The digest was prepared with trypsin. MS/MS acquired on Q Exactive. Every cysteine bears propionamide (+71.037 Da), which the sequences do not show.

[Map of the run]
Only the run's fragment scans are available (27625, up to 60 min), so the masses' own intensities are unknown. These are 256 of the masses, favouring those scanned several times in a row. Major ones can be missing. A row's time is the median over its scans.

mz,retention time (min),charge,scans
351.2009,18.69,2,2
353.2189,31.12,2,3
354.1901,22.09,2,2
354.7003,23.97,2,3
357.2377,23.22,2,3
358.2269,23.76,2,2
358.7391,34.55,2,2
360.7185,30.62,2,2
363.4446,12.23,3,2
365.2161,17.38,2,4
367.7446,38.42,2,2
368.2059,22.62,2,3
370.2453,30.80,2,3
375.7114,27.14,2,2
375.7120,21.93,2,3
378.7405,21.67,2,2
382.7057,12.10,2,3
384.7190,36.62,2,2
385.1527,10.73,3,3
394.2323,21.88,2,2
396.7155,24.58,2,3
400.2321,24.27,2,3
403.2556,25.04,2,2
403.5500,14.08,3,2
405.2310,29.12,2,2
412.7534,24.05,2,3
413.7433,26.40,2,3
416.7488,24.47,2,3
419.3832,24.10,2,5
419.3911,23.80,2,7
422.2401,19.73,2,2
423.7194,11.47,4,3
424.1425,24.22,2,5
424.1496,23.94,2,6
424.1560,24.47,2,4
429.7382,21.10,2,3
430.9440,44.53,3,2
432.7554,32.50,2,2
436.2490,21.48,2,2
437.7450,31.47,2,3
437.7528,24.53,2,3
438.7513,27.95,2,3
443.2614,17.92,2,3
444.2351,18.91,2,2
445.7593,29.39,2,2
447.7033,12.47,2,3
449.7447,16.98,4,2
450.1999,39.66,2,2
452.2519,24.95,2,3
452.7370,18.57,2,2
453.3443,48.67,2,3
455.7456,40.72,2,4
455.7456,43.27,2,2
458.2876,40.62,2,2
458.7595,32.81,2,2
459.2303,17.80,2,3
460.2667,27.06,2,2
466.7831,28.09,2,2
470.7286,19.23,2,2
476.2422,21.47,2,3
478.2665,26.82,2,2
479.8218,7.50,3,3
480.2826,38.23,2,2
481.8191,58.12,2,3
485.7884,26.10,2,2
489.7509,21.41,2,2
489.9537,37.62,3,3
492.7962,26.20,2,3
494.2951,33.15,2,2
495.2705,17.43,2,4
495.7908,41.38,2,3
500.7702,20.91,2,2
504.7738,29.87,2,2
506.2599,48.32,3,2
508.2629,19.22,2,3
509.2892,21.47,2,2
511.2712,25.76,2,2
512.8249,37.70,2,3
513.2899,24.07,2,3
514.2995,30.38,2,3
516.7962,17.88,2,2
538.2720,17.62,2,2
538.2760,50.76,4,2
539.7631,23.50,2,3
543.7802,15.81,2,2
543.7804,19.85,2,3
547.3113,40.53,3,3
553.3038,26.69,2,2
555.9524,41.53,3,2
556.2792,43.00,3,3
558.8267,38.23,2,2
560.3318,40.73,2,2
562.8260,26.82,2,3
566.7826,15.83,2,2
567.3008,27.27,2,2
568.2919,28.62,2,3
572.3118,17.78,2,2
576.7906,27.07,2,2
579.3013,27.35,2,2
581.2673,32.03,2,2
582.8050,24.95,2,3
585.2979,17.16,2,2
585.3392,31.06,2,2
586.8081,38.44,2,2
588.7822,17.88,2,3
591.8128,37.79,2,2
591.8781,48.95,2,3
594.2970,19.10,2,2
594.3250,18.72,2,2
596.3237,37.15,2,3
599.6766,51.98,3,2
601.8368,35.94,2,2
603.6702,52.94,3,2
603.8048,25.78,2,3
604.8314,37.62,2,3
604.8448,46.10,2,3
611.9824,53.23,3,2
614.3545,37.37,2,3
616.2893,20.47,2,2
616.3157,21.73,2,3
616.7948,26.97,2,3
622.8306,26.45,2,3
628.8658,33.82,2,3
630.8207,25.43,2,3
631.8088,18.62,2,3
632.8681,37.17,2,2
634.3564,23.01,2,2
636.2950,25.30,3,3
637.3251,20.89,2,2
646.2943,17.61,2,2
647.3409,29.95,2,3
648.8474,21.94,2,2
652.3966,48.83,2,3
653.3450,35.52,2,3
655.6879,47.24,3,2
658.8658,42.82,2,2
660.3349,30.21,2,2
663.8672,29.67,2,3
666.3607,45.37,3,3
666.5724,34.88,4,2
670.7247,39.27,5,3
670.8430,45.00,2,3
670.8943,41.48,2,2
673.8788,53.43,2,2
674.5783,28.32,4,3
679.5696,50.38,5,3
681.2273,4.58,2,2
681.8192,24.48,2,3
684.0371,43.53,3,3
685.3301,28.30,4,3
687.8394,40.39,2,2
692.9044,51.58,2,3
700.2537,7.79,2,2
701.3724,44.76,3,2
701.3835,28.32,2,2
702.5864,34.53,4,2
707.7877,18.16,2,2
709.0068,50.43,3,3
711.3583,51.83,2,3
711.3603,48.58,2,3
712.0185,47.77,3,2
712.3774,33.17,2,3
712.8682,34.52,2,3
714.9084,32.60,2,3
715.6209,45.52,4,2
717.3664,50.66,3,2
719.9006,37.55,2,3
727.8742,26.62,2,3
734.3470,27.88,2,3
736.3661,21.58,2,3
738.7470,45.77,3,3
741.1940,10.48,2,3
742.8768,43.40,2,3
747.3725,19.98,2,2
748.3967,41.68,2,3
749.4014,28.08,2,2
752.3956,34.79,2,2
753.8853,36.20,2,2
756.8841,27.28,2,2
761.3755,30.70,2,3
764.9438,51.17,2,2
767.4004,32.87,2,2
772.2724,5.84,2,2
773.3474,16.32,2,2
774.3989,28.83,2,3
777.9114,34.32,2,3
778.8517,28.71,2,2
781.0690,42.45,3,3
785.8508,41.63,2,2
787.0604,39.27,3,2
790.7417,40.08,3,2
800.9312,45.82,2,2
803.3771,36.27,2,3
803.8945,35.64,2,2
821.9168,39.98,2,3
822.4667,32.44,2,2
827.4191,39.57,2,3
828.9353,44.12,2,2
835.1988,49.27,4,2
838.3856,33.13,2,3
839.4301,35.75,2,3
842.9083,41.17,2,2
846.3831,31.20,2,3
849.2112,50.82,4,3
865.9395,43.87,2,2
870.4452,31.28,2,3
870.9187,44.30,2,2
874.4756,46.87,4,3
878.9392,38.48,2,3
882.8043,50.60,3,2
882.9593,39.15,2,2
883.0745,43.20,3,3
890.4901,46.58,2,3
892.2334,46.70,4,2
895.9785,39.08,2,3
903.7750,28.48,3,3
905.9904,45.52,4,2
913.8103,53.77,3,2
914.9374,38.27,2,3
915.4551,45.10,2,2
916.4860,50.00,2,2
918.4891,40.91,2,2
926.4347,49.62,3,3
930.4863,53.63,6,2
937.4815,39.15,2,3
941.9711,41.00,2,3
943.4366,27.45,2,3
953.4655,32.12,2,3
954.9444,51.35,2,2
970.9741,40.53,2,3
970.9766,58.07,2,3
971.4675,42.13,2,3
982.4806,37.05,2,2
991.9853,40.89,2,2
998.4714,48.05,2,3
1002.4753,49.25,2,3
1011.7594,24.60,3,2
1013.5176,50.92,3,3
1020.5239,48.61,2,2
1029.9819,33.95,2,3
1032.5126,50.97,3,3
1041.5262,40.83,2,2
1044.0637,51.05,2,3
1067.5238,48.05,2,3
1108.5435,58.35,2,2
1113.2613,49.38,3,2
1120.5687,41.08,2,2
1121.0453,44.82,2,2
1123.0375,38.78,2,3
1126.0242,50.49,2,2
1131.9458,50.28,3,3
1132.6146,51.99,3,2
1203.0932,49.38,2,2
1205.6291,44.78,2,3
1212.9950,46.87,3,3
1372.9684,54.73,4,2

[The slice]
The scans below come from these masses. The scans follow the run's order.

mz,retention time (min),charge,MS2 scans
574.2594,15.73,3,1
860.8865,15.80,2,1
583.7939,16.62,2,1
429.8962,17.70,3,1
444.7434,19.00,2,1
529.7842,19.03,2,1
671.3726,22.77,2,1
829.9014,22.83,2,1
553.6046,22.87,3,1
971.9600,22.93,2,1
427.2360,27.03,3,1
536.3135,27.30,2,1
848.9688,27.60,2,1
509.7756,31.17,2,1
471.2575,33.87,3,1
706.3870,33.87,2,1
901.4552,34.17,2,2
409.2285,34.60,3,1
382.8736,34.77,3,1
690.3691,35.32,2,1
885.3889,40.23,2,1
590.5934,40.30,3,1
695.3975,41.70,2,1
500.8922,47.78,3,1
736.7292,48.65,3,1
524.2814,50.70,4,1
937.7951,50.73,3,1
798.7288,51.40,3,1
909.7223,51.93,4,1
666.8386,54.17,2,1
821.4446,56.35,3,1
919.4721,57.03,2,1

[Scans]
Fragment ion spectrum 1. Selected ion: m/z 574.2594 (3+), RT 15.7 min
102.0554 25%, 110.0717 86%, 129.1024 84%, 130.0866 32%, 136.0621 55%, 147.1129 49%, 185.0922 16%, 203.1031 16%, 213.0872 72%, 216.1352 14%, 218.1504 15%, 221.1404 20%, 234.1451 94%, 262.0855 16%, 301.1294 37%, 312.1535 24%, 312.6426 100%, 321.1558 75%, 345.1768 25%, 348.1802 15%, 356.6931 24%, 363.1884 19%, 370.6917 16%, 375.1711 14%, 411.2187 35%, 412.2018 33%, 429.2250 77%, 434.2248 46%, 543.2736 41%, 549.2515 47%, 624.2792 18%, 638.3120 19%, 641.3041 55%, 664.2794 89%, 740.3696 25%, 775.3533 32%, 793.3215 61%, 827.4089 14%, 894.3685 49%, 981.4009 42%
Fragment ions: y1 +K (147.1129), y2 +S (234.1451), y3 +E (363.1884), y4 +A (434.2248), y5 +D (549.2515), y6 +D (664.2794), y7 +E (793.3215), y8 +T (894.3685), y9 +S (981.4009), b3 +KYH (429.2250), b5 +PD (641.3041), b5(2+) (321.1558), b6 +V (740.3696), b6(2+) (370.6917), b7 +S (827.4089), y1-H2O (129.1024), y1-NH3 (130.0866), y2-H2O (216.1352), y3-H2O (345.1768), b3-H2O (411.2187), b3-NH3 (412.2018), b5-NH3 (624.2792), b5-H2O(2+) (312.1535), b5-NH3(2+) (312.6426), PD-CO internal (185.0922), PD internal (213.0872), YH internal (301.1294), immonium E (102.0554), immonium H (110.0717)
Suggested sequence: KYHPDVSTEDDAESK
Estimated confidence: secure
Alternative assignments: nothing close

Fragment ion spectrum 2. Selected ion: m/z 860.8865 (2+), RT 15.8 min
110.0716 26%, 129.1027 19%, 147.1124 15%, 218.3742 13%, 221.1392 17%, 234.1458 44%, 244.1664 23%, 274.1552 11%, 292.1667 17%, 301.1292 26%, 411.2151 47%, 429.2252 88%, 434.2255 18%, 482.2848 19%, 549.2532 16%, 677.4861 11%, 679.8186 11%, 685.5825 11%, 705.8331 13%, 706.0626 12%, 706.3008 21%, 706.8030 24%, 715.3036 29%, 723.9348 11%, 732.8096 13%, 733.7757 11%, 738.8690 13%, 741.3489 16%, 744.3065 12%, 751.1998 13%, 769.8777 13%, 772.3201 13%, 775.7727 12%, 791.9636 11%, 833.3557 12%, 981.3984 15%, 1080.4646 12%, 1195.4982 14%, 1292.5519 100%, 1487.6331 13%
The same neutral mass as scan 1, in a different charge state and at about the same time. Shared peaks include that scan's b3, y1, y2, y4, y5 and y9.
Fragment ions: y1 +K (147.1124), y2 +S (234.1458), y4 +AE (434.2255), y5 +D (549.2532), y9 (981.3984), y10 +V (1080.4646), y11 +D (1195.4982), y12 +P (1292.5519), y13(2+) +H (715.3036), b2 +KY (292.1667), b3 +H (429.2252), b13 (1487.6331), y1-H2O (129.1027), y13-H2O(2+) (706.3008), y13-NH3(2+) (706.8030), b2-H2O (274.1552), b3-H2O (411.2151), YH internal (301.1292), immonium H (110.0716)
Suggested sequence: KYHPDVSTEDDAESK
Estimated confidence: secure
Alternative assignments: nothing close

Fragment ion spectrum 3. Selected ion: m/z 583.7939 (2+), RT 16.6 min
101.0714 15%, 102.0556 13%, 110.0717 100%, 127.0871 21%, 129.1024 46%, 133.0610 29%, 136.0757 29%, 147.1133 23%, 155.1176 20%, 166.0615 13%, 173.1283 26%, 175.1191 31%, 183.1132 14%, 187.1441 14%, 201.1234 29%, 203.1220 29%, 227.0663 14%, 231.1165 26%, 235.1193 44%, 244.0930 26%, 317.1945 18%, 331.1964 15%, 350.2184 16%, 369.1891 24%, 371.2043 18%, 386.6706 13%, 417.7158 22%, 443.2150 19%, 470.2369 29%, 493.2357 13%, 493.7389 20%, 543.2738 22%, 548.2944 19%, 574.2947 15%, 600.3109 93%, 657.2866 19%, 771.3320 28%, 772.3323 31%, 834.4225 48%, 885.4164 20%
Fragment ions: y1 +R (175.1191), y3 +AA (317.1945), y6 +PGE (600.3109), y7(2+) +H (369.1891), y8 +P (834.4225), y8(2+) (417.7158), b2 +VM (231.1165), a2 (203.1220), immonium E (102.0556), immonium H (110.0717)
Suggested sequence: VMTPHPGEAAR with an M+1 precursor
Estimated confidence: secure
Alternative assignments: nothing close

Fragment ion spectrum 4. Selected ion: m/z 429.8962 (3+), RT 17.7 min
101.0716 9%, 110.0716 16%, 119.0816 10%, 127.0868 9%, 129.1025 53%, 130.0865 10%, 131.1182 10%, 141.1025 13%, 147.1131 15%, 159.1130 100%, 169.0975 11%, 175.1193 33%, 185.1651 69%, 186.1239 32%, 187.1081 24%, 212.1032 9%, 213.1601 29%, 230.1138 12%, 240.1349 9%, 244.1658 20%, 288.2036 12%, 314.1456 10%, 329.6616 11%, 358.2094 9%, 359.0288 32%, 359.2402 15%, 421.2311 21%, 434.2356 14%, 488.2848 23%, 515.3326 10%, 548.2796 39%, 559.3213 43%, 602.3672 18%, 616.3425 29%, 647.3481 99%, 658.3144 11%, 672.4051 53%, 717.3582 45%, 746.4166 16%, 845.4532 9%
Fragment ions: y1 +K (147.1131), y2 +P (244.1658), y3 +N (358.2094), y6 +PFD (717.3582), y7 +K (845.4532), y1-H2O (129.1025), y1-NH3 (130.0865), a2 (186.1239), immonium Q (101.0716)
Suggested sequence: NVTQKPFDNPK
Estimated confidence: probable
Alternative assignments: nothing close

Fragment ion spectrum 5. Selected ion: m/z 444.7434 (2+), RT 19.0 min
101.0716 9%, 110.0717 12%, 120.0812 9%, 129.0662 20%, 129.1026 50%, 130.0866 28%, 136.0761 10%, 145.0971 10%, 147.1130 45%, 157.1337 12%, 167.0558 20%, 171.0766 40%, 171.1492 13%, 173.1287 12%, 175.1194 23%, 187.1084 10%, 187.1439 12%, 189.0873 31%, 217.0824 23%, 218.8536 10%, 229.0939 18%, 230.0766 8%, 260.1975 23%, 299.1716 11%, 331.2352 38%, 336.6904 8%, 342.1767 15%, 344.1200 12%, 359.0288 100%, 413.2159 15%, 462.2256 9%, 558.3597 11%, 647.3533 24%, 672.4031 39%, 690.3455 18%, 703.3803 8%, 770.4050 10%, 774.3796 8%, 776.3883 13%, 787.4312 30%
Fragment ions: y1 +K (147.1130), y2 +L (260.1975), y3 +A (331.2352), y5 +NI (558.3597), y6 +N (672.4031), y7 +D (787.4312), b2 +TD (217.0824), y1-H2O (129.1026), y1-NH3 (130.0866), y7-NH3 (770.4050), a2 (189.0873), NIA internal (299.1716), NNI internal (342.1767), DNN internal (344.1200), NNIA internal (413.2159)
Suggested sequence: TDNNIALK
Estimated confidence: secure
Alternative assignments: nothing close

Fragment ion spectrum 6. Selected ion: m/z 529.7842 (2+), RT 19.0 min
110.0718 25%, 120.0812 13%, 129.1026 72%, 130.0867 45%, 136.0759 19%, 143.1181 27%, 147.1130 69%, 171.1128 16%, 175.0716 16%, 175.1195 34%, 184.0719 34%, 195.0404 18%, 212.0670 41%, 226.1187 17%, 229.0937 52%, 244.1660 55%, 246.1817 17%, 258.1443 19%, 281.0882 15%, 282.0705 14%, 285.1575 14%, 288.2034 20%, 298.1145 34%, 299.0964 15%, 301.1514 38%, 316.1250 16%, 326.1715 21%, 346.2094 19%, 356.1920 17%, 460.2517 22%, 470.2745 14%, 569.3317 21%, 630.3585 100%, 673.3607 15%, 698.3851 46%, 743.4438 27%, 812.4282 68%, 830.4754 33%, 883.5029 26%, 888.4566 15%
Fragment ions: y1 +K (147.1130), y3 +AQ (346.2094), y4 +N (460.2517), y6 +GL (630.3585), y7 +I (743.4438), y8 +S (830.4754), b2 +NN (229.0937), b3 +S (316.1250), y1-H2O (129.1026), y1-NH3 (130.0867), y2-NH3 (258.1443), b2-NH3 (212.0670), b3-H2O (298.1145), b3-NH3 (299.0964), IG-CO internal (143.1181), IG internal (171.1128), GLN internal (285.1575), GLNA internal (356.1920)
Suggested sequence: NNSIGLNAQK
Estimated confidence: secure
Alternative assignments: nothing close

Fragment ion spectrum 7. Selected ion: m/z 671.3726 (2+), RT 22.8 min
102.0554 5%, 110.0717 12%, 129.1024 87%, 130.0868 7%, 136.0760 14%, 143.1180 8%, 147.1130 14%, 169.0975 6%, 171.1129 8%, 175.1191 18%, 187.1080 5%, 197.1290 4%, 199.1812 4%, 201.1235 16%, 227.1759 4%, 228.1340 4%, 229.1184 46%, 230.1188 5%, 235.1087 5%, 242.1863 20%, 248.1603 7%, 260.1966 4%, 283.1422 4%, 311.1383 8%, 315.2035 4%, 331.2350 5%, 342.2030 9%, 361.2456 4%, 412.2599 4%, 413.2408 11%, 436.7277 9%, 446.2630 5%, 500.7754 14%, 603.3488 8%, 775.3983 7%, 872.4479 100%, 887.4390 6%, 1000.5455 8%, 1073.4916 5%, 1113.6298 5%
Fragment ions: y1 +R (175.1191), y5 (603.3488), y7 +GD (775.3983), y8 +P (872.4479), y8(2+) (436.7277), y9 +K (1000.5455), y9(2+) (500.7754), y10 +I (1113.6298), b2 +VE (229.1184), b3 +I (342.2030), a2 (201.1235), IK internal (242.1863), immonium E (102.0554)
Suggested sequence: VEIKPGDEVTVR
Estimated confidence: secure
Alternative assignments: nothing close

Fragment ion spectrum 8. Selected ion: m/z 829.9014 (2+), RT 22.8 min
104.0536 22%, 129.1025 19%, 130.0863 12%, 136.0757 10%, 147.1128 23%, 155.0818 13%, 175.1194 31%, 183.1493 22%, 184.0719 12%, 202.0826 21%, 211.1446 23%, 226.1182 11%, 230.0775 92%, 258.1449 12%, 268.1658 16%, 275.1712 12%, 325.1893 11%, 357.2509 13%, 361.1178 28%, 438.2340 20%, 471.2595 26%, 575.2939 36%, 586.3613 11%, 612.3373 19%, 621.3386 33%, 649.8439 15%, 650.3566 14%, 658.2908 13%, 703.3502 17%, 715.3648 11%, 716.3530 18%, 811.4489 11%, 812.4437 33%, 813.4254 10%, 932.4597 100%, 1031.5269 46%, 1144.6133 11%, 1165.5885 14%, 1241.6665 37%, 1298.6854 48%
Fragment ions: y1 +K (147.1128), y2 +Q (275.1712), y3 +Y (438.2340), y4 +H (575.2939), y5 +Q (703.3502), y7 +TQ (932.4597), y8 +V (1031.5269), y9 +L (1144.6133), y10 +P (1241.6665), y10(2+) (621.3386), y11 +G (1298.6854), y11(2+) (649.8439), y12(2+) +M (715.3648), b2 +ND (230.0775), b3 +M (361.1178), y1-H2O (129.1025), y1-NH3 (130.0863), y2-NH3 (258.1449), a2 (202.0826), GP internal (155.0818), PL-CO internal (183.1493), PL internal (211.1446), GPL internal (268.1658), immonium M (104.0536), immonium Y (136.0757)
Suggested sequence: NDMGPLVTQQHYQK
Estimated confidence: secure
Alternative assignments: nothing close

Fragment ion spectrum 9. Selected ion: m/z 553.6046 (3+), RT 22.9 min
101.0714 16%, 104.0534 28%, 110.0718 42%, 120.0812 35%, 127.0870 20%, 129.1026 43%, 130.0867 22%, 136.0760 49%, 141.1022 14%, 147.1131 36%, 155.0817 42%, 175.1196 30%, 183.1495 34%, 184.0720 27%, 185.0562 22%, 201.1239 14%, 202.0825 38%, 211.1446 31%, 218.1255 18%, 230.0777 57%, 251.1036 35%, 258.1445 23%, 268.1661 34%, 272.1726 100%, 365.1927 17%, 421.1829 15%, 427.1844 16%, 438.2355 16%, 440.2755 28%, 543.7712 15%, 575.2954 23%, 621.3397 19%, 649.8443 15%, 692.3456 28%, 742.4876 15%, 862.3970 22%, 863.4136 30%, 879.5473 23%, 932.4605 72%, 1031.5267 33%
Same neutral mass as scan 8, in a different charge state and at about the same time. Shared peaks include that scan's b2, y1, y3, y4, y7, y8, y10(2+) and y11(2+).
Fragment ions: y1 +K (147.1131), y3 +YQ (438.2355), y4 +H (575.2954), y7 +TQQ (932.4605), y8 +V (1031.5267), y10(2+) +PL (621.3397), y11(2+) +G (649.8443), b2 +ND (230.0777), y1-H2O (129.1026), y1-NH3 (130.0867), y2-NH3 (258.1445), a2 (202.0825), GPL internal (268.1661), immonium Q (101.0714), immonium M (104.0534), immonium H (110.0718), immonium Y (136.0760)
Suggested sequence: NDMGPLVTQQHYQK
Estimated confidence: secure
Alternative assignments: nothing close

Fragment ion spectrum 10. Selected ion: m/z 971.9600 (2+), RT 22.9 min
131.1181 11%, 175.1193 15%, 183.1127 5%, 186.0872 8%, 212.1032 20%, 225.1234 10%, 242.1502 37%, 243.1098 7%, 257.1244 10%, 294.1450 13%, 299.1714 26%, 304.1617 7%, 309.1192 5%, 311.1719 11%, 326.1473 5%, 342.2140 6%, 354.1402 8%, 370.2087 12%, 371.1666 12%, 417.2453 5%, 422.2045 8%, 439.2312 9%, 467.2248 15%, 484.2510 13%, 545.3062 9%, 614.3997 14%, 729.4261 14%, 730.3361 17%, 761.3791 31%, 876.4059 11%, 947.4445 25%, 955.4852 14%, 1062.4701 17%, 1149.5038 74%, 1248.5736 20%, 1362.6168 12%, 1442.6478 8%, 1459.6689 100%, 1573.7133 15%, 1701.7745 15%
Fragment ions: y1 +R (175.1193), y2 +E (304.1617), y3 +I (417.2453), y4 +Q (545.3062), y6 +SE (761.3791), y7 +D (876.4059), y8 +A (947.4445), y9 +D (1062.4701), y10 +S (1149.5038), y11 +V (1248.5736), y12 +N (1362.6168), y13 +P (1459.6689), y13(2+) (730.3361), y14 +N (1573.7133), y16 +GA (1701.7745), b2 +IQ (242.1502), b3 +G (299.1714), b4 +A (370.2087), b5 +N (484.2510), y13-NH3 (1442.6478), b2-NH3 (225.1234), b5-NH3 (467.2248), a4 (342.2140), QG internal (186.0872), NP internal (212.1032), GAN internal (243.1098), QGA internal (257.1244), PNV internal (311.1719), NPN internal (326.1473), QGAN internal (371.1666)
Suggested sequence: IQGANPNVSDADSEQIER
Estimated confidence: secure
Alternative assignments: nothing close

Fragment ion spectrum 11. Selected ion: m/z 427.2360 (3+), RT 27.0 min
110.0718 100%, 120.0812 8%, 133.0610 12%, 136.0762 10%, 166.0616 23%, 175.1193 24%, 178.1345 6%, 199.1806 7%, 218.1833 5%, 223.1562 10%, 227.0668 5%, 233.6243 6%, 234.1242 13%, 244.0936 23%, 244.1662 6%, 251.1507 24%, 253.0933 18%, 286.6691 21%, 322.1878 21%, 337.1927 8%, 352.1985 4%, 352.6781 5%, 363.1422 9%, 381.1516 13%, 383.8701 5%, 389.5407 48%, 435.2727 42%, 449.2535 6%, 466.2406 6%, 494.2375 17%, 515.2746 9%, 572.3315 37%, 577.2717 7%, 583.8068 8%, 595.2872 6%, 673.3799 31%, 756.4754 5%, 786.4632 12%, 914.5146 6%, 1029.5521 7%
Fragment ions: y1 +R (175.1193), y2 +F (322.1878), y3 +L (435.2727), y4 +H (572.3315), y4(2+) (286.6691), y5 +T (673.3799), y5(2+) (337.1927), y6 +I (786.4632), y7 +Q (914.5146), y8 +D (1029.5521), y8(2+) (515.2746), y9(2+) +H (583.8068), y9(3+) (389.5407), b2 +IH (251.1507), b4 +DQ (494.2375), y7-NH3(2+) (449.2535), a2 (223.1562), a4 (466.2406), DQ internal (244.0936), HD internal (253.0933), ITH internal (352.1985), HDQ internal (381.1516), immonium H (110.0718), immonium F (120.0812)
Suggested sequence: IHDQITHLFR
Estimated confidence: secure
Alternative assignments: nothing close

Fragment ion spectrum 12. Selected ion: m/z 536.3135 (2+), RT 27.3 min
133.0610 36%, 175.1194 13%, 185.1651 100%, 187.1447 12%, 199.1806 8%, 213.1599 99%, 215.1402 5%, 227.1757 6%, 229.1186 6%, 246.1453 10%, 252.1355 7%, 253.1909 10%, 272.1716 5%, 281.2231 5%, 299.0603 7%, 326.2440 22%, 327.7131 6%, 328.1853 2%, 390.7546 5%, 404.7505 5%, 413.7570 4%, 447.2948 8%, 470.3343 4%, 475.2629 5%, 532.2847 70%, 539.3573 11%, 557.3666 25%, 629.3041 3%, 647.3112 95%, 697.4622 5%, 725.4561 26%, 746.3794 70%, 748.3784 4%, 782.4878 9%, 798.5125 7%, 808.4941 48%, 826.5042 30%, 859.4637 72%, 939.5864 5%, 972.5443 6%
Fragment ions: y1 +R (175.1194), y5 (475.2629), y6 +G (532.2847), y7 +D (647.3112), y8 +V (746.3794), y9 +L (859.4637), y10 +L (972.5443), b2 +VL (213.1599), b3 +L (326.2440), y7-H2O (629.3041), a2 (185.1651), LL-CO internal (199.1806), LL internal (227.1757), LVD internal (328.1853)
Suggested sequence: VLLVDGGGSVR
Estimated confidence: secure
Alternative assignments: nothing close

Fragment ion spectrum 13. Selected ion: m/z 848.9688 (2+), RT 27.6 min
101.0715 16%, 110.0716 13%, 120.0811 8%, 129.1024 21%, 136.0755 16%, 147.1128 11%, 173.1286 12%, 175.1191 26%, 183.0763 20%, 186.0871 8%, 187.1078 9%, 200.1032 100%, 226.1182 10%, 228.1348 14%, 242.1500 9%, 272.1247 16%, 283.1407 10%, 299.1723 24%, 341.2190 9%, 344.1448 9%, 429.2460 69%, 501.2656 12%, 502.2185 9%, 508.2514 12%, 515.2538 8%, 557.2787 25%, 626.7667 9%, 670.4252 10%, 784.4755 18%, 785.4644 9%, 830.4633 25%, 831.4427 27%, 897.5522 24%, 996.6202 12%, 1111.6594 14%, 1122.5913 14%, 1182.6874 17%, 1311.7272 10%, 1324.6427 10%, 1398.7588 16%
Fragment ions: y1 +K (147.1128), y4 +PGQ (429.2460), y6 +LK (670.4252), y7 +N (784.4755), y8 +I (897.5522), y9 +V (996.6202), y11 +AD (1182.6874), y12 +E (1311.7272), y13 +S (1398.7588), b2 +AQ (200.1032), b3 +V (299.1723), y1-H2O (129.1024), b2-NH3 (183.0763), GQ internal (186.0871), VS internal (187.1078), QV internal (228.1348), PGQ internal (283.1407), INL internal (341.2190), immonium Q (101.0715)
Suggested sequence: AQVSEADVINLKPGQK
Estimated confidence: secure
Alternative assignments: nothing close

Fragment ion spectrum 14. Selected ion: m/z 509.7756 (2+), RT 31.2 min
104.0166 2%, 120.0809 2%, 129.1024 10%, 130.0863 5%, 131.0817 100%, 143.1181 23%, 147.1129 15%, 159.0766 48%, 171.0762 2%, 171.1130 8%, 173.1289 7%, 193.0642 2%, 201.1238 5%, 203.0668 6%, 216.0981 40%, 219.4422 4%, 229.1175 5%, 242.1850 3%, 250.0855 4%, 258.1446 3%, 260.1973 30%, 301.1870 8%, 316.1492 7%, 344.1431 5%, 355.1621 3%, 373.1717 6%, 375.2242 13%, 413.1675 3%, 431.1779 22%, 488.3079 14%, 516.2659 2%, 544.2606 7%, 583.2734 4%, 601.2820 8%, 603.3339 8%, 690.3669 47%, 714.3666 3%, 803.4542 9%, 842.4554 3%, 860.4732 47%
Fragment ions: y1 +K (147.1129), y2 +L (260.1973), y3 +D (375.2242), y4 +L (488.3079), y5 +D (603.3339), y6 +S (690.3669), y7 +L (803.4542), y8 +G (860.4732), b2 +SA (159.0766), b3 +G (216.0981), y1-H2O (129.1024), y1-NH3 (130.0863), y2-H2O (242.1850), y8-H2O (842.4554), a2 (131.0817), GL-CO internal (143.1181), GL internal (171.1130), LS-CO internal (173.1289), LS internal (201.1238), SD internal (203.0668), DL internal (229.1175), GLS internal (258.1446), LSD internal (316.1492), DLD internal (344.1431), GLSD internal (373.1717), SDLD internal (431.1779)
Suggested sequence: SAGLSDLDLK
Estimated confidence: secure
Alternative assignments: nothing close

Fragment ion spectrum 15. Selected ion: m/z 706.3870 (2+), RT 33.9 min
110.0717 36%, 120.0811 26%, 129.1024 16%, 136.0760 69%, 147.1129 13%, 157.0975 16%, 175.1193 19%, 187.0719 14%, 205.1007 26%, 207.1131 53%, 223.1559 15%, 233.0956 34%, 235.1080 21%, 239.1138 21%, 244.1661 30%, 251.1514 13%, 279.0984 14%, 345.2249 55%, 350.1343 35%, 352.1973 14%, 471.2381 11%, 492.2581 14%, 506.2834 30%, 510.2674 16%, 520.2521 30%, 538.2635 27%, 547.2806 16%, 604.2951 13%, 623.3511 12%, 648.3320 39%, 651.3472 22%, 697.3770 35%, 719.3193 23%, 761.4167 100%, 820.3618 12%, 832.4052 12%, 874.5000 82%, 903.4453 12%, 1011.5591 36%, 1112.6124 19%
Fragment ions: y1 +R (175.1193), y3 +LG (345.2249), y5 +SD (547.2806), y6 +T (648.3320), y7 +I (761.4167), y8 +I (874.5000), y9 +H (1011.5591), y9(2+) (506.2834), y10 +T (1112.6124), b2 +EG (187.0719), b5 +ITH (538.2635), b6 +I (651.3472), b5-H2O (520.2521), a5 (510.2674), a6 (623.3511), precursor-H2O(2+) (697.3770), HI-CO internal (223.1559), TH internal (239.1138), HI internal (251.1514), ITH internal (352.1973), immonium H (110.0717)
Suggested sequence: EGITHIITSDLGR
Estimated confidence: probable
Alternative assignments: nothing close

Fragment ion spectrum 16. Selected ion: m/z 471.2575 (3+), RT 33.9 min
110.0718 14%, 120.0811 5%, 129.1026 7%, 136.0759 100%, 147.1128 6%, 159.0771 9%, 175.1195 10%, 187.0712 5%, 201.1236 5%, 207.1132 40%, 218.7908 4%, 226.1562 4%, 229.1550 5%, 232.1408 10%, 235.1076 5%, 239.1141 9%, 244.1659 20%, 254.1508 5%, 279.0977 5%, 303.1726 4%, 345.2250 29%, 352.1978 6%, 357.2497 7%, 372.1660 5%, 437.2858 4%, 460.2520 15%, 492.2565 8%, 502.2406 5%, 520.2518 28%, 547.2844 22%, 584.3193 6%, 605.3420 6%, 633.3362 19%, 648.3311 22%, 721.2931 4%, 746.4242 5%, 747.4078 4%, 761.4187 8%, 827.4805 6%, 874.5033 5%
Same neutral mass as scan 15, at another charge and at about the same time. Shared peaks include that scan's b2, y1, y3, y5, y6, y7 and y8.
Fragment ions: y1 +R (175.1195), y2 +G (232.1408), y3 +L (345.2250), y4 +D (460.2520), y5 +S (547.2844), y6 +T (648.3311), y7 +I (761.4187), y8 +I (874.5033), b2 +EG (187.0712), b5-H2O (520.2518), b6-H2O (633.3362), b7-H2O (746.4242), a2 (159.0771), TH internal (239.1141), ITH internal (352.1978), immonium H (110.0718)
Suggested sequence: EGITHIITSDLGR
Estimated confidence: secure
Alternative assignments: nothing close

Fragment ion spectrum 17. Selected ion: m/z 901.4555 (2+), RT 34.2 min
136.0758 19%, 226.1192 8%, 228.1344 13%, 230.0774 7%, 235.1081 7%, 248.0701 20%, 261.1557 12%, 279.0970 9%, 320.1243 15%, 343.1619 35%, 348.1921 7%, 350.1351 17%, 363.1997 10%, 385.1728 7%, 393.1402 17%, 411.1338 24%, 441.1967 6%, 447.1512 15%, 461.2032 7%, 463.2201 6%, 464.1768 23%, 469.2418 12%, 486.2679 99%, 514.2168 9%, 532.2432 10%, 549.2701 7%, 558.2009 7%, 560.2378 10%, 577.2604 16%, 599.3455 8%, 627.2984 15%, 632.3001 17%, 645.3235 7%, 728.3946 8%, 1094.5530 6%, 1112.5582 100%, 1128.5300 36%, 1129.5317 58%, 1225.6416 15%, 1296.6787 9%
Fragment ions: y2 +NK (261.1557), y4 +PQ (486.2679), y5 +L (599.3455), y6 +E (728.3946), y10 (1112.5582), y11 +L (1225.6416), y12 +A (1296.6787), b2 +LN (228.1344), b3 +D (343.1619), b5 +YA (577.2604), y4-NH3 (469.2418), y10-H2O (1094.5530), b5-NH3 (560.2378), a5 (549.2701), PQ internal (226.1192), ND internal (230.0774), YA internal (235.1081), DY internal (279.0970), YAL internal (348.1921), DYA internal (350.1351), PTAD internal (385.1728), NDY internal (393.1402), DYAL internal (463.2201), NDYA internal (464.1768), PTADE internal (514.2168), PTADEL internal (627.2984), immonium Y (136.0758)
Suggested sequence: LNDYALPTADELPQNK
Estimated confidence: secure
Alternative assignments: nothing close

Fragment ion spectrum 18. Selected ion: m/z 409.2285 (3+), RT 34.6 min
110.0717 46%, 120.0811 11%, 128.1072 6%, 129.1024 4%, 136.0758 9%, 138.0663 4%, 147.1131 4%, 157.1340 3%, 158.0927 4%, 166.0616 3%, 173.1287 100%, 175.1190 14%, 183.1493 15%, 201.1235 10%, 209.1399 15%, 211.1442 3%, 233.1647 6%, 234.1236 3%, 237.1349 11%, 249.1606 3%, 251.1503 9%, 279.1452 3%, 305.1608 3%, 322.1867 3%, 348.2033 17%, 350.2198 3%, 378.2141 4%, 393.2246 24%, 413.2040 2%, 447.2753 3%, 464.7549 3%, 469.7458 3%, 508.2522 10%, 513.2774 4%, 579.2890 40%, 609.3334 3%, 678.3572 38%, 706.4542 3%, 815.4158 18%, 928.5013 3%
Fragment ions: y1 +R (175.1190), y2 +F (322.1867), y3 +A (393.2246), y4 +D (508.2522), y5 +A (579.2890), y6 +V (678.3572), y7 +H (815.4158), y8 +L (928.5013), y8(2+) (464.7549), y9(2+) +P (513.2774), b2 +SL (201.1235), y1-NH3 (158.0927), y2-NH3 (305.1608), a2 (173.1287), LP-CO internal (183.1493), HV-CO internal (209.1399), LP internal (211.1442), HV internal (237.1349), LH internal (251.1503), PLH internal (348.2033), LHV internal (350.2198), PLHV internal (447.2753), immonium H (110.0717), immonium F (120.0811)
Suggested sequence: SLPLHVADAFR
Estimated confidence: secure
Alternative assignments: nothing close

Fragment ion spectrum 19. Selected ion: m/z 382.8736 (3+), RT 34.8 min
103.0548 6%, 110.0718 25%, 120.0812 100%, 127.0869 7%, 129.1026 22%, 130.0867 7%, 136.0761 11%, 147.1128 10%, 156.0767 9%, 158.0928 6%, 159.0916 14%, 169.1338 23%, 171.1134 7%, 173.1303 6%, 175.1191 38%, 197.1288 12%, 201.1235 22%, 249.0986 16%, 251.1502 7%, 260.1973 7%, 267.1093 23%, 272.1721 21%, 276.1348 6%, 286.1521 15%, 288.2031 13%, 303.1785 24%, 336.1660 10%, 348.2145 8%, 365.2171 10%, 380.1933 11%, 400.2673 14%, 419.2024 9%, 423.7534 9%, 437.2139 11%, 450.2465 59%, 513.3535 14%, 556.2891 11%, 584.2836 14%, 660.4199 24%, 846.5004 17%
Fragment ions: y1 +R (175.1191), y2 +Q (303.1785), y3 +F (450.2465), b2 +EH (267.1093), b3 +I (380.1933), b4 +G (437.2139), b5 +F (584.2836), y1-NH3 (158.0928), y2-NH3 (286.1521), b2-H2O (249.0986), b4-H2O (419.2024), a5 (556.2891), IG internal (171.1134), HI internal (251.1502), FQ internal (276.1348), immonium H (110.0718), immonium F (120.0812)
Suggested sequence: EHIGFIFQR
Estimated confidence: secure
Alternative assignments: nothing close

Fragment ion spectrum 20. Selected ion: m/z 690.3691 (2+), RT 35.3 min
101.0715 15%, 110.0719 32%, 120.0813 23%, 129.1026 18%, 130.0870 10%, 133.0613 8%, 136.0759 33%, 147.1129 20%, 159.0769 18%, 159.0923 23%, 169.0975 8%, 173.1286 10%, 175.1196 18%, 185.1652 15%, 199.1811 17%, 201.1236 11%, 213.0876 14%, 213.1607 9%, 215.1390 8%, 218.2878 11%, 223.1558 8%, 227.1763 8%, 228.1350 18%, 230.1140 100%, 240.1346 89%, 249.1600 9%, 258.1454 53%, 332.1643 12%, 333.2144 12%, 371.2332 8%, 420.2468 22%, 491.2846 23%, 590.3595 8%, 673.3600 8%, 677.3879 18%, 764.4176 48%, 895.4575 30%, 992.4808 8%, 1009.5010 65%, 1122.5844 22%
Fragment ions: y1 +K (147.1129), y3 +SV (333.2144), y4 +S (420.2468), y5 +A (491.2846), y7 +SV (677.3879), y8 +S (764.4176), y9 +M (895.4575), y10 +N (1009.5010), y11 +I (1122.5844), b3 +GSI (258.1454), b4 +I (371.2332), y1-H2O (129.1026), y1-NH3 (130.0870), y10-NH3 (992.4808), b3-H2O (240.1346), AS internal (159.0769), SI-CO internal (173.1286), II-CO internal (199.1811), SI internal (201.1236), II internal (227.1763), IN internal (228.1350)
Suggested sequence: GSIINMSSVASSVK
Estimated confidence: probable
Alternative assignments: nothing close

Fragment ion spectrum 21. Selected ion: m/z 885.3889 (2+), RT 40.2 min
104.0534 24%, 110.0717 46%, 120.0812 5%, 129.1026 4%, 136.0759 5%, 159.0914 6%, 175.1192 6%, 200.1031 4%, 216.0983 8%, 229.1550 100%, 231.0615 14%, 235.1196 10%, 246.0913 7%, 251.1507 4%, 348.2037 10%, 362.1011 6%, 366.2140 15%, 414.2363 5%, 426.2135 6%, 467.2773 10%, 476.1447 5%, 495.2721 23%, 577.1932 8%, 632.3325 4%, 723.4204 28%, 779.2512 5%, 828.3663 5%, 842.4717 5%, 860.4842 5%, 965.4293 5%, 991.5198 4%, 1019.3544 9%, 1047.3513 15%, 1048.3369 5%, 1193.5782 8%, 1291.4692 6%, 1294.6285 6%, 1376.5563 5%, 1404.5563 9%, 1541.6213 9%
Fragment ions: y2 +PL (229.1550), y3 +H (366.2140), y6 +PFI (723.4204), y7 +H (860.4842), y8 +M (991.5198), y10 +SD (1193.5782), y11 +T (1294.6285), b2 +DD (231.0615), b3 +M (362.1011), b4 +N (476.1447), b5 +T (577.1932), b7 +SD (779.2512), b9 +MH (1047.3513), b11 +PF (1291.4692), b12 +I (1404.5563), b13 +H (1541.6213), y3-H2O (348.2037), a9 (1019.3544), a12 (1376.5563), NT internal (216.0983), HP internal (235.1196), MN internal (246.0913), IH internal (251.1507), HPFI internal (495.2721), immonium M (104.0534), immonium H (110.0717), immonium F (120.0812)
Suggested sequence: DDMNTSDMHPFIHPL
Estimated confidence: secure
Alternative assignments: nothing close

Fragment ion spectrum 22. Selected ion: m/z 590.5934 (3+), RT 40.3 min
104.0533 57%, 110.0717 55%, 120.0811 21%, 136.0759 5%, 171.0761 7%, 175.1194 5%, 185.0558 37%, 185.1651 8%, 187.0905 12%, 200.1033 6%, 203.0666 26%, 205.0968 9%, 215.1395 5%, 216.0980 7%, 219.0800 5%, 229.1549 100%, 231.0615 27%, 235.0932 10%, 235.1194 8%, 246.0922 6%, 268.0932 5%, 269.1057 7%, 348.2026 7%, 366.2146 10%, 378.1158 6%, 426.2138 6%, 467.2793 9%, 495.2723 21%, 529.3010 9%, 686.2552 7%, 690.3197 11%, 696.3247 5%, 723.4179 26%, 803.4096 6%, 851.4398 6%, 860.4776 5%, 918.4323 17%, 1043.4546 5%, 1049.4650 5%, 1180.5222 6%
Same neutral mass as scan 21, in a different charge state and at about the same time. Recurring here: that scan's b2, y2, y3, y6 and y7.
Fragment ions: y2 +PL (229.1549), y3 +H (366.2146), y6 +PFI (723.4179), y7 +H (860.4776), b2 +DD (231.0615), y3-H2O (348.2026), y12-NH3(2+) (696.3247), a2 (203.0666), NT internal (216.0980), HP internal (235.1194), MN internal (246.0922), MH internal (269.1057), HPFI internal (495.2723), immonium M (104.0533), immonium H (110.0717), immonium F (120.0811)
Suggested sequence: DDMNTSDMHPFIHPL
Estimated confidence: probable
Alternative assignments: nothing close

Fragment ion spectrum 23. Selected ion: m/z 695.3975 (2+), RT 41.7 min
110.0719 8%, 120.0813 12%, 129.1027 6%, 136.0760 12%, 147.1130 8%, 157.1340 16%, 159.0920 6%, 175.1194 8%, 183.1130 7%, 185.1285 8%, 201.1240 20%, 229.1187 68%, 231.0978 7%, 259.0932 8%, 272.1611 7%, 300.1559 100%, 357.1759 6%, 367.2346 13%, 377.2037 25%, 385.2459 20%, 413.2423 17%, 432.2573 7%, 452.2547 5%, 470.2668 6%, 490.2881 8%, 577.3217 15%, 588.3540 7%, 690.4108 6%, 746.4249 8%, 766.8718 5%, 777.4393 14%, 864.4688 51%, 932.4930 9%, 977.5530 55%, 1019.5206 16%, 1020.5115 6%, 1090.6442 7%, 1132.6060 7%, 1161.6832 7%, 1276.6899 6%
Fragment ions: y1 +K (147.1130), y3 +TE (377.2037), y4 +I (490.2881), y5 +S (577.3217), y6 +L (690.4108), y7 +S (777.4393), y8 +S (864.4688), y9 +I (977.5530), y10 +I (1090.6442), y11 +A (1161.6832), y12 +D (1276.6899), b2 +ID (229.1187), b3 +A (300.1559), b4 +I (413.2423), y1-H2O (129.1027), a2 (201.1240), a3 (272.1611), a4 (385.2459), AI-CO internal (157.1340), AI internal (185.1285), TE internal (231.0978)
Suggested sequence: IDAIISSLSITEK
Estimated confidence: secure
Alternative assignments: nothing close
Probably co-isolated: EELSGELEVVMR, 2+, precursor 695.85. Ions: y1 (175.1194), b2 (259.0932), y6 (746.4249), y8 (932.4930), y9 (1019.5206), y10 (1132.6060)

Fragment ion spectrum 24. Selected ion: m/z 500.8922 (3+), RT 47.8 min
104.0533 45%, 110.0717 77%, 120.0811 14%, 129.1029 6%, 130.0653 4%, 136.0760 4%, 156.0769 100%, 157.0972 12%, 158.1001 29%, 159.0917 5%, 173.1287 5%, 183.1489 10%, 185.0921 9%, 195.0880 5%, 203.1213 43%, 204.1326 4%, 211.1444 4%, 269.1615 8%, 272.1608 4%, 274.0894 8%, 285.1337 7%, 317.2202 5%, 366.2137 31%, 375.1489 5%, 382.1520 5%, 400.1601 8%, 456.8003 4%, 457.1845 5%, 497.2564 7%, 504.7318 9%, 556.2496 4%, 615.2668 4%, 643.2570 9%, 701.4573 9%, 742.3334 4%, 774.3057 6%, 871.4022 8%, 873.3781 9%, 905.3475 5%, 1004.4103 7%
Fragment ions: y1 +H (156.0769), y2 +L (269.1615), y3 +P (366.2137), y4 +M (497.2564), y7 +GWM (871.4022), y8(2+) +H (504.7318), b7 (873.3781), b8 +M (1004.4103), a2 (203.1213), PL-CO internal (183.1489), HG internal (195.0880), PL internal (211.1444), FH internal (285.1337), GWM internal (375.1489), DFH internal (400.1601), DFHG internal (457.1845), immonium M (104.0533), immonium H (110.0717), immonium F (120.0811), immonium W (159.0917)
Suggested sequence: MVDFHGWMMPLH
Estimated confidence: secure
Alternative assignments: nothing close

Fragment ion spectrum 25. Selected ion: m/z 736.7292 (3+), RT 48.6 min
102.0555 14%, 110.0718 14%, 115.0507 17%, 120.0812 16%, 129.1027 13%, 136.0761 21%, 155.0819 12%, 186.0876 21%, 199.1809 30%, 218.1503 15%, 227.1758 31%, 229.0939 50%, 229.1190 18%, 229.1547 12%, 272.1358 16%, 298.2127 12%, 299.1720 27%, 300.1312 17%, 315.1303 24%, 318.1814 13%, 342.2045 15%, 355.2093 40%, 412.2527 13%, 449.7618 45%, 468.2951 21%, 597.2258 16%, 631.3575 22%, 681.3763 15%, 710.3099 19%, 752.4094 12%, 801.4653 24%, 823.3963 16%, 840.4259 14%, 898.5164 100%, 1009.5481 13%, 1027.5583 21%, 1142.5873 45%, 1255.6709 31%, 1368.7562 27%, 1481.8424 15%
Fragment ions: nothing assigned
Suggested sequence: no reliable match

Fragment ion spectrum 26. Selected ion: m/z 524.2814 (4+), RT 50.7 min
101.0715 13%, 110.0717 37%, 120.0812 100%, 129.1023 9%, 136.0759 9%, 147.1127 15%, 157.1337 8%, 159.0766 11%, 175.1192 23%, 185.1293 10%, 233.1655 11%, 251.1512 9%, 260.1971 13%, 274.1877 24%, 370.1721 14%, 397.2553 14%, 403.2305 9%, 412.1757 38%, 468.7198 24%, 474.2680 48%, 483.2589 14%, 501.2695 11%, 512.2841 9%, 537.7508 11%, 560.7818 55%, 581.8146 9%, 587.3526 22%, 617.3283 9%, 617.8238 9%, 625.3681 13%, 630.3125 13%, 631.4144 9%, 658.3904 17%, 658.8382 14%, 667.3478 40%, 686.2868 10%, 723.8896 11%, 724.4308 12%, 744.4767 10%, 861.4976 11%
Fragment ions: y1 +K (147.1127), y2 +L (260.1971), y3 +H (397.2553), y4 +D (512.2841), y5 +I (625.3681), y6 +V (724.4308), y7 +H (861.4976), y10(2+) +TAE (581.8146), y12(2+) +GN (667.3478), y13(2+) +I (723.8896), b2 +TG (159.0766), b6 (501.2695), y1-H2O (129.1023), y12-NH3(2+) (658.8382), b6-H2O (483.2589), HL internal (251.1512), immonium H (110.0717), immonium F (120.0812)
Suggested sequence: TGISAAFIGNTAEHVIDHLK
Estimated confidence: secure
Alternative assignments: nothing close
Probably co-isolated: HSFNEAHILAIAQAIAEVR, 4+, precursor 523.29. Ions: y1 (175.1192), y2 (274.1877), y3 (403.2305), y4 (474.2680), y5 (587.3526), y6 (658.3904), b6 (686.2868)

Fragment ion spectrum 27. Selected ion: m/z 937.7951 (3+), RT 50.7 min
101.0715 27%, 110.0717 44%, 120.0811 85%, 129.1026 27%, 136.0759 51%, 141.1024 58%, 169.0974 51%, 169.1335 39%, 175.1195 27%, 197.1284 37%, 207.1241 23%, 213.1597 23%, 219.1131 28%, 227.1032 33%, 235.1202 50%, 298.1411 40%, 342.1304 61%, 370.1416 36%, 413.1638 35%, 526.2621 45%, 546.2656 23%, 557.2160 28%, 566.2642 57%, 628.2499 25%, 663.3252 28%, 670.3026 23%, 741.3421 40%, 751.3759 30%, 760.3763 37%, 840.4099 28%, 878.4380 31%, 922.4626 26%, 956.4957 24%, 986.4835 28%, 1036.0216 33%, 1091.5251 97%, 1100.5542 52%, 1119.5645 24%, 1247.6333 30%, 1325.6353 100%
Fragment ions: y3 +YGM (370.1416), y5 +PV (566.2642), y7 +GK (751.3759), y10 +PQD (1091.5251), y10(2+) (546.2656), y12 +PH (1325.6353), y12(2+) (663.3252), y16(2+) (878.4380), y18(2+) +ES (986.4835), y19(2+) +V (1036.0216), b2 +AP (169.0974), b3 +E (298.1411), b4 +D (413.1638), b6 +SQ (628.2499), b7 +L (741.3421), b8 +V (840.4099), a2 (141.1024), PV-CO internal (169.1335), PV internal (197.1284), PH-CO internal (207.1241), LV internal (213.1597), FA internal (219.1131), PE internal (227.1032), PH internal (235.1202), PED internal (342.1304), PQDGK internal (526.2621), PEDSQL internal (670.3026), immonium Q (101.0715), immonium H (110.0717), immonium F (120.0811), immonium Y (136.0759)
Suggested sequence: APEDSQLVESVFALPHPQDGKPVYGM
Estimated confidence: probable
Alternative assignments: nothing close

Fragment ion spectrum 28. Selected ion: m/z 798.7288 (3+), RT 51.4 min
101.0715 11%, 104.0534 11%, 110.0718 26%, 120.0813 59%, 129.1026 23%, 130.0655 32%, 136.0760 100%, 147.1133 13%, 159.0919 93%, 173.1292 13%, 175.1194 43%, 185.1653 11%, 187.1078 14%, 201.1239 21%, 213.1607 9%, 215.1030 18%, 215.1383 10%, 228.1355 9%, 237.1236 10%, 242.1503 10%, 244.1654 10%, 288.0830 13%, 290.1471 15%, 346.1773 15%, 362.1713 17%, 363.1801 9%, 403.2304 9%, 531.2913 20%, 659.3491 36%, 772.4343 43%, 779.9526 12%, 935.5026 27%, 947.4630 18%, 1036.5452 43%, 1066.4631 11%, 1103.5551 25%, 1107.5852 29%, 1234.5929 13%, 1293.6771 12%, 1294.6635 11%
Fragment ions: y1 +R (175.1194), y2 +D (290.1471), y3 +I (403.2304), y4 +Q (531.2913), y5 +Q (659.3491), y6 +L (772.4343), y7 +Y (935.5026), y8 +T (1036.5452), y9 +A (1107.5852), b2 +LS (201.1239), b3-H2O (346.1773), a2 (173.1292), LQ internal (242.1503), immonium Q (101.0715), immonium Y (136.0760), immonium W (159.0919)
Suggested sequence: LSYASESSTTAWATYLQQIDR with an M+3 precursor
Estimated confidence: secure
Alternative assignments: nothing close

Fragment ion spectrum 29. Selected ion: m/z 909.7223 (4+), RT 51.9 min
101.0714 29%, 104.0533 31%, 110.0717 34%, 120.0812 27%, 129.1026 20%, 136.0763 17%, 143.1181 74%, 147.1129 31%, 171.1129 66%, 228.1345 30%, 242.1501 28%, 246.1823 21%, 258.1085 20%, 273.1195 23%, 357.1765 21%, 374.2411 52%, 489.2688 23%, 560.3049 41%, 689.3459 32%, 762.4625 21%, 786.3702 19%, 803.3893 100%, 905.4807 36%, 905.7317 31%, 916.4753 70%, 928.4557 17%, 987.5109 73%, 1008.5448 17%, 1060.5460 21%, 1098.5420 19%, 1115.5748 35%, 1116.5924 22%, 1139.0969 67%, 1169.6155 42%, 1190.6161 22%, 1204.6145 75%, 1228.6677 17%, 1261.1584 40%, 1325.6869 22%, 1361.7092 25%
Fragment ions: y1 +K (147.1129), y2 +V (246.1823), y4 +GA (374.2411), y5 +D (489.2688), y6 +A (560.3049), y7 +E (689.3459), y8 +N (803.3893), y9 +L (916.4753), y10 +A (987.5109), y11 +Q (1115.5748), y12 +L (1228.6677), y18(2+) (928.4557), b2 +VA (171.1129), b3 +G (228.1345), b4 +E (357.1765), b23(2+) (1139.0969), b24(2+) +M (1204.6145), b25(2+) +L (1261.1584), y1-H2O (129.1026), y8-NH3 (786.3702), y11-NH3 (1098.5420), a2 (143.1181), LQ internal (242.1501), AGE internal (258.1085), immonium Q (101.0714), immonium M (104.0533), immonium H (110.0717)
Suggested sequence: VAGEAISRPVVSDGMVLVHTSNGMLQALNEADGAVK
Estimated confidence: probable
Alternative assignments: nothing close

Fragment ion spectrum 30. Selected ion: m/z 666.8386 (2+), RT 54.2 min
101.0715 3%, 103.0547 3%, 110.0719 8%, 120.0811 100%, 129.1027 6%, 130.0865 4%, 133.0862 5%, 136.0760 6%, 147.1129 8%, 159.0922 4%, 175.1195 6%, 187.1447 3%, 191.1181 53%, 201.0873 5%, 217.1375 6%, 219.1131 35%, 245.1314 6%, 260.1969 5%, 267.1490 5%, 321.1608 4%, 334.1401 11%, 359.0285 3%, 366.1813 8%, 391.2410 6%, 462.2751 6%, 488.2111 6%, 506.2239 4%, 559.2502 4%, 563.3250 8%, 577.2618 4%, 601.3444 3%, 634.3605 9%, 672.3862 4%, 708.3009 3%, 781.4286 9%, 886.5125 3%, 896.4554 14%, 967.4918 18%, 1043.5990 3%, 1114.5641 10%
Fragment ions: y1 +K (147.1129), y2 +I (260.1969), y3 +M (391.2410), y4 +A (462.2751), y5 +T (563.3250), y6 +A (634.3605), y7 +F (781.4286), y8 +D (896.4554), y9 +A (967.4918), y10 +F (1114.5641), b2 +AF (219.1131), b3 +F (366.1813), y1-H2O (129.1027), y1-NH3 (130.0865), a2 (191.1181), MI-CO internal (217.1375), MI internal (245.1314), FAD internal (334.1401), immonium F (120.0811)
Suggested sequence: AFFADFATAMIK
Estimated confidence: secure
Alternative assignments: nothing close

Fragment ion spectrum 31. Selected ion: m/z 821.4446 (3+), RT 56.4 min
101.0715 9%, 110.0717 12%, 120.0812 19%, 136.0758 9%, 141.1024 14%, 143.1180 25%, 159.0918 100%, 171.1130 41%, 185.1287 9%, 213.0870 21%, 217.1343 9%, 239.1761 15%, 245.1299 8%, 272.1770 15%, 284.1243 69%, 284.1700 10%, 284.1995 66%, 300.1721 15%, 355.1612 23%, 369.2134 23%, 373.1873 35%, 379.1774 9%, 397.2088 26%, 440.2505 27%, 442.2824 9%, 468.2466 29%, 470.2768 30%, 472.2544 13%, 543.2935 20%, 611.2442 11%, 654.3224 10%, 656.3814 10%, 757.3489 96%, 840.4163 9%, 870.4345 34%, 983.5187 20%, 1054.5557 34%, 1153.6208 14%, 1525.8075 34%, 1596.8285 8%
Fragment ions: y2 +HK (284.1700), y6 (757.3489), y6(2+) (379.1774), y7 +L (870.4345), y8 +I (983.5187), y9 +A (1054.5557), y10 +V (1153.6208), y13 +PFQ (1525.8075), y14 +A (1596.8285), b2 +GI (171.1130), b3 +I (284.1995), b4 +W (470.2768), a2 (143.1180), a4 (442.2824), AI internal (185.1287), PD internal (213.0870), PF-CO internal (217.1343), PF internal (245.1299), IW-CO internal (272.1770), PDA internal (284.1243), IW internal (300.1721), PFQ internal (373.1873), PDAI internal (397.2088), PDAIA internal (468.2466), PFQV internal (472.2544), PFQVA internal (543.2935), PMNMH internal (611.2442), PFQVAI internal (656.3814), immonium Q (101.0715), immonium H (110.0717), immonium F (120.0812), immonium W (159.0918)
Suggested sequence: GIIWPDAIAPFQVAILPMNMHK
Estimated confidence: secure
Alternative assignments: nothing close

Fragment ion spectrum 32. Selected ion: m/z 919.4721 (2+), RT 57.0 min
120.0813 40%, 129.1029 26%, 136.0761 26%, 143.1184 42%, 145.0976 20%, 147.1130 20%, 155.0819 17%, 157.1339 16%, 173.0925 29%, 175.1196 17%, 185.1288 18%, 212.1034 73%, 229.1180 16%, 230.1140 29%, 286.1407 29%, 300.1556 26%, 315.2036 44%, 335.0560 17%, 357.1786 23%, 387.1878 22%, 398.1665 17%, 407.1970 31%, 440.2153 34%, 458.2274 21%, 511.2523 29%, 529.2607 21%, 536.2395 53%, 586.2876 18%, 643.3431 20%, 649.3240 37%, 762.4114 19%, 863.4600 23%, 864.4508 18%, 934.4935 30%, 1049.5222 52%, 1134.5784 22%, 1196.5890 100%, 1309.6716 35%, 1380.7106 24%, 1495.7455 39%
Fragment ions: y1 +K (147.1130), y3 +ME (407.1970), y4 +E (536.2395), y5 +I (649.3240), y6 +L (762.4114), y7 +T (863.4600), y8 +A (934.4935), y9 +D (1049.5222), y10 +F (1196.5890), y11 +L (1309.6716), y12 +A (1380.7106), y13 +D (1495.7455), b2 +AT (173.0925), b3 +G (230.1140), b5 +ID (458.2274), b6 +A (529.2607), y1-H2O (129.1029), b2-H2O (155.0819), b3-H2O (212.1034), b5-H2O (440.2153), b6-H2O (511.2523), a2 (145.0976), AL-CO internal (157.1339), AL internal (185.1288), ID internal (229.1180), GID internal (286.1407), IDA internal (300.1556), GIDA internal (357.1786), TGID internal (387.1878), immonium F (120.0813)
Suggested sequence: ATGIDALFDATLIEMEK
Estimated confidence: secure
Alternative assignments: nothing close

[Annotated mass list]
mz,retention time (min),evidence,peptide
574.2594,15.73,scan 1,KYHPDVSTEDDAESK
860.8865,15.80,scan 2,KYHPDVSTEDDAESK
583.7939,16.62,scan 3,VMTPHPGEAAR with an M+1 precursor
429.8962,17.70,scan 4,NVTQKPFDNPK
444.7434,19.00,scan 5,TDNNIALK
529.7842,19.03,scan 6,NNSIGLNAQK
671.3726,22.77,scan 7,VEIKPGDEVTVR
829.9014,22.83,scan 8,NDMGPLVTQQHYQK
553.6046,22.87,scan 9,NDMGPLVTQQHYQK
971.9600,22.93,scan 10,IQGANPNVSDADSEQIER
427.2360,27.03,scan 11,IHDQITHLFR
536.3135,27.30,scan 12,VLLVDGGGSVR
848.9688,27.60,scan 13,AQVSEADVINLKPGQK
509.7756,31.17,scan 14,SAGLSDLDLK
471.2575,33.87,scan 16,EGITHIITSDLGR
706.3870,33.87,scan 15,EGITHIITSDLGR
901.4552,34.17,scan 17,LNDYALPTADELPQNK
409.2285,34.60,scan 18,SLPLHVADAFR
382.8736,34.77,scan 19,EHIGFIFQR
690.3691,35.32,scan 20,GSIINMSSVASSVK
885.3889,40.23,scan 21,DDMNTSDMHPFIHPL
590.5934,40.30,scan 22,DDMNTSDMHPFIHPL
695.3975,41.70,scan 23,IDAIISSLSITEK
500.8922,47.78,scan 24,MVDFHGWMMPLH
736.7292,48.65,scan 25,not assigned
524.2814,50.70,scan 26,TGISAAFIGNTAEHVIDHLK
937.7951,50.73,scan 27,APEDSQLVESVFALPHPQDGKPVYGM
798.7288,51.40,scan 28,LSYASESSTTAWATYLQQIDR with an M+3 precursor
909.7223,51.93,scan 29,VAGEAISRPVVSDGMVLVHTSNGMLQALNEADGAVK
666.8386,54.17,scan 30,AFFADFATAMIK
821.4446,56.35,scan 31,GIIWPDAIAPFQVAILPMNMHK
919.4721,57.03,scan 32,ATGIDALFDATLIEMEK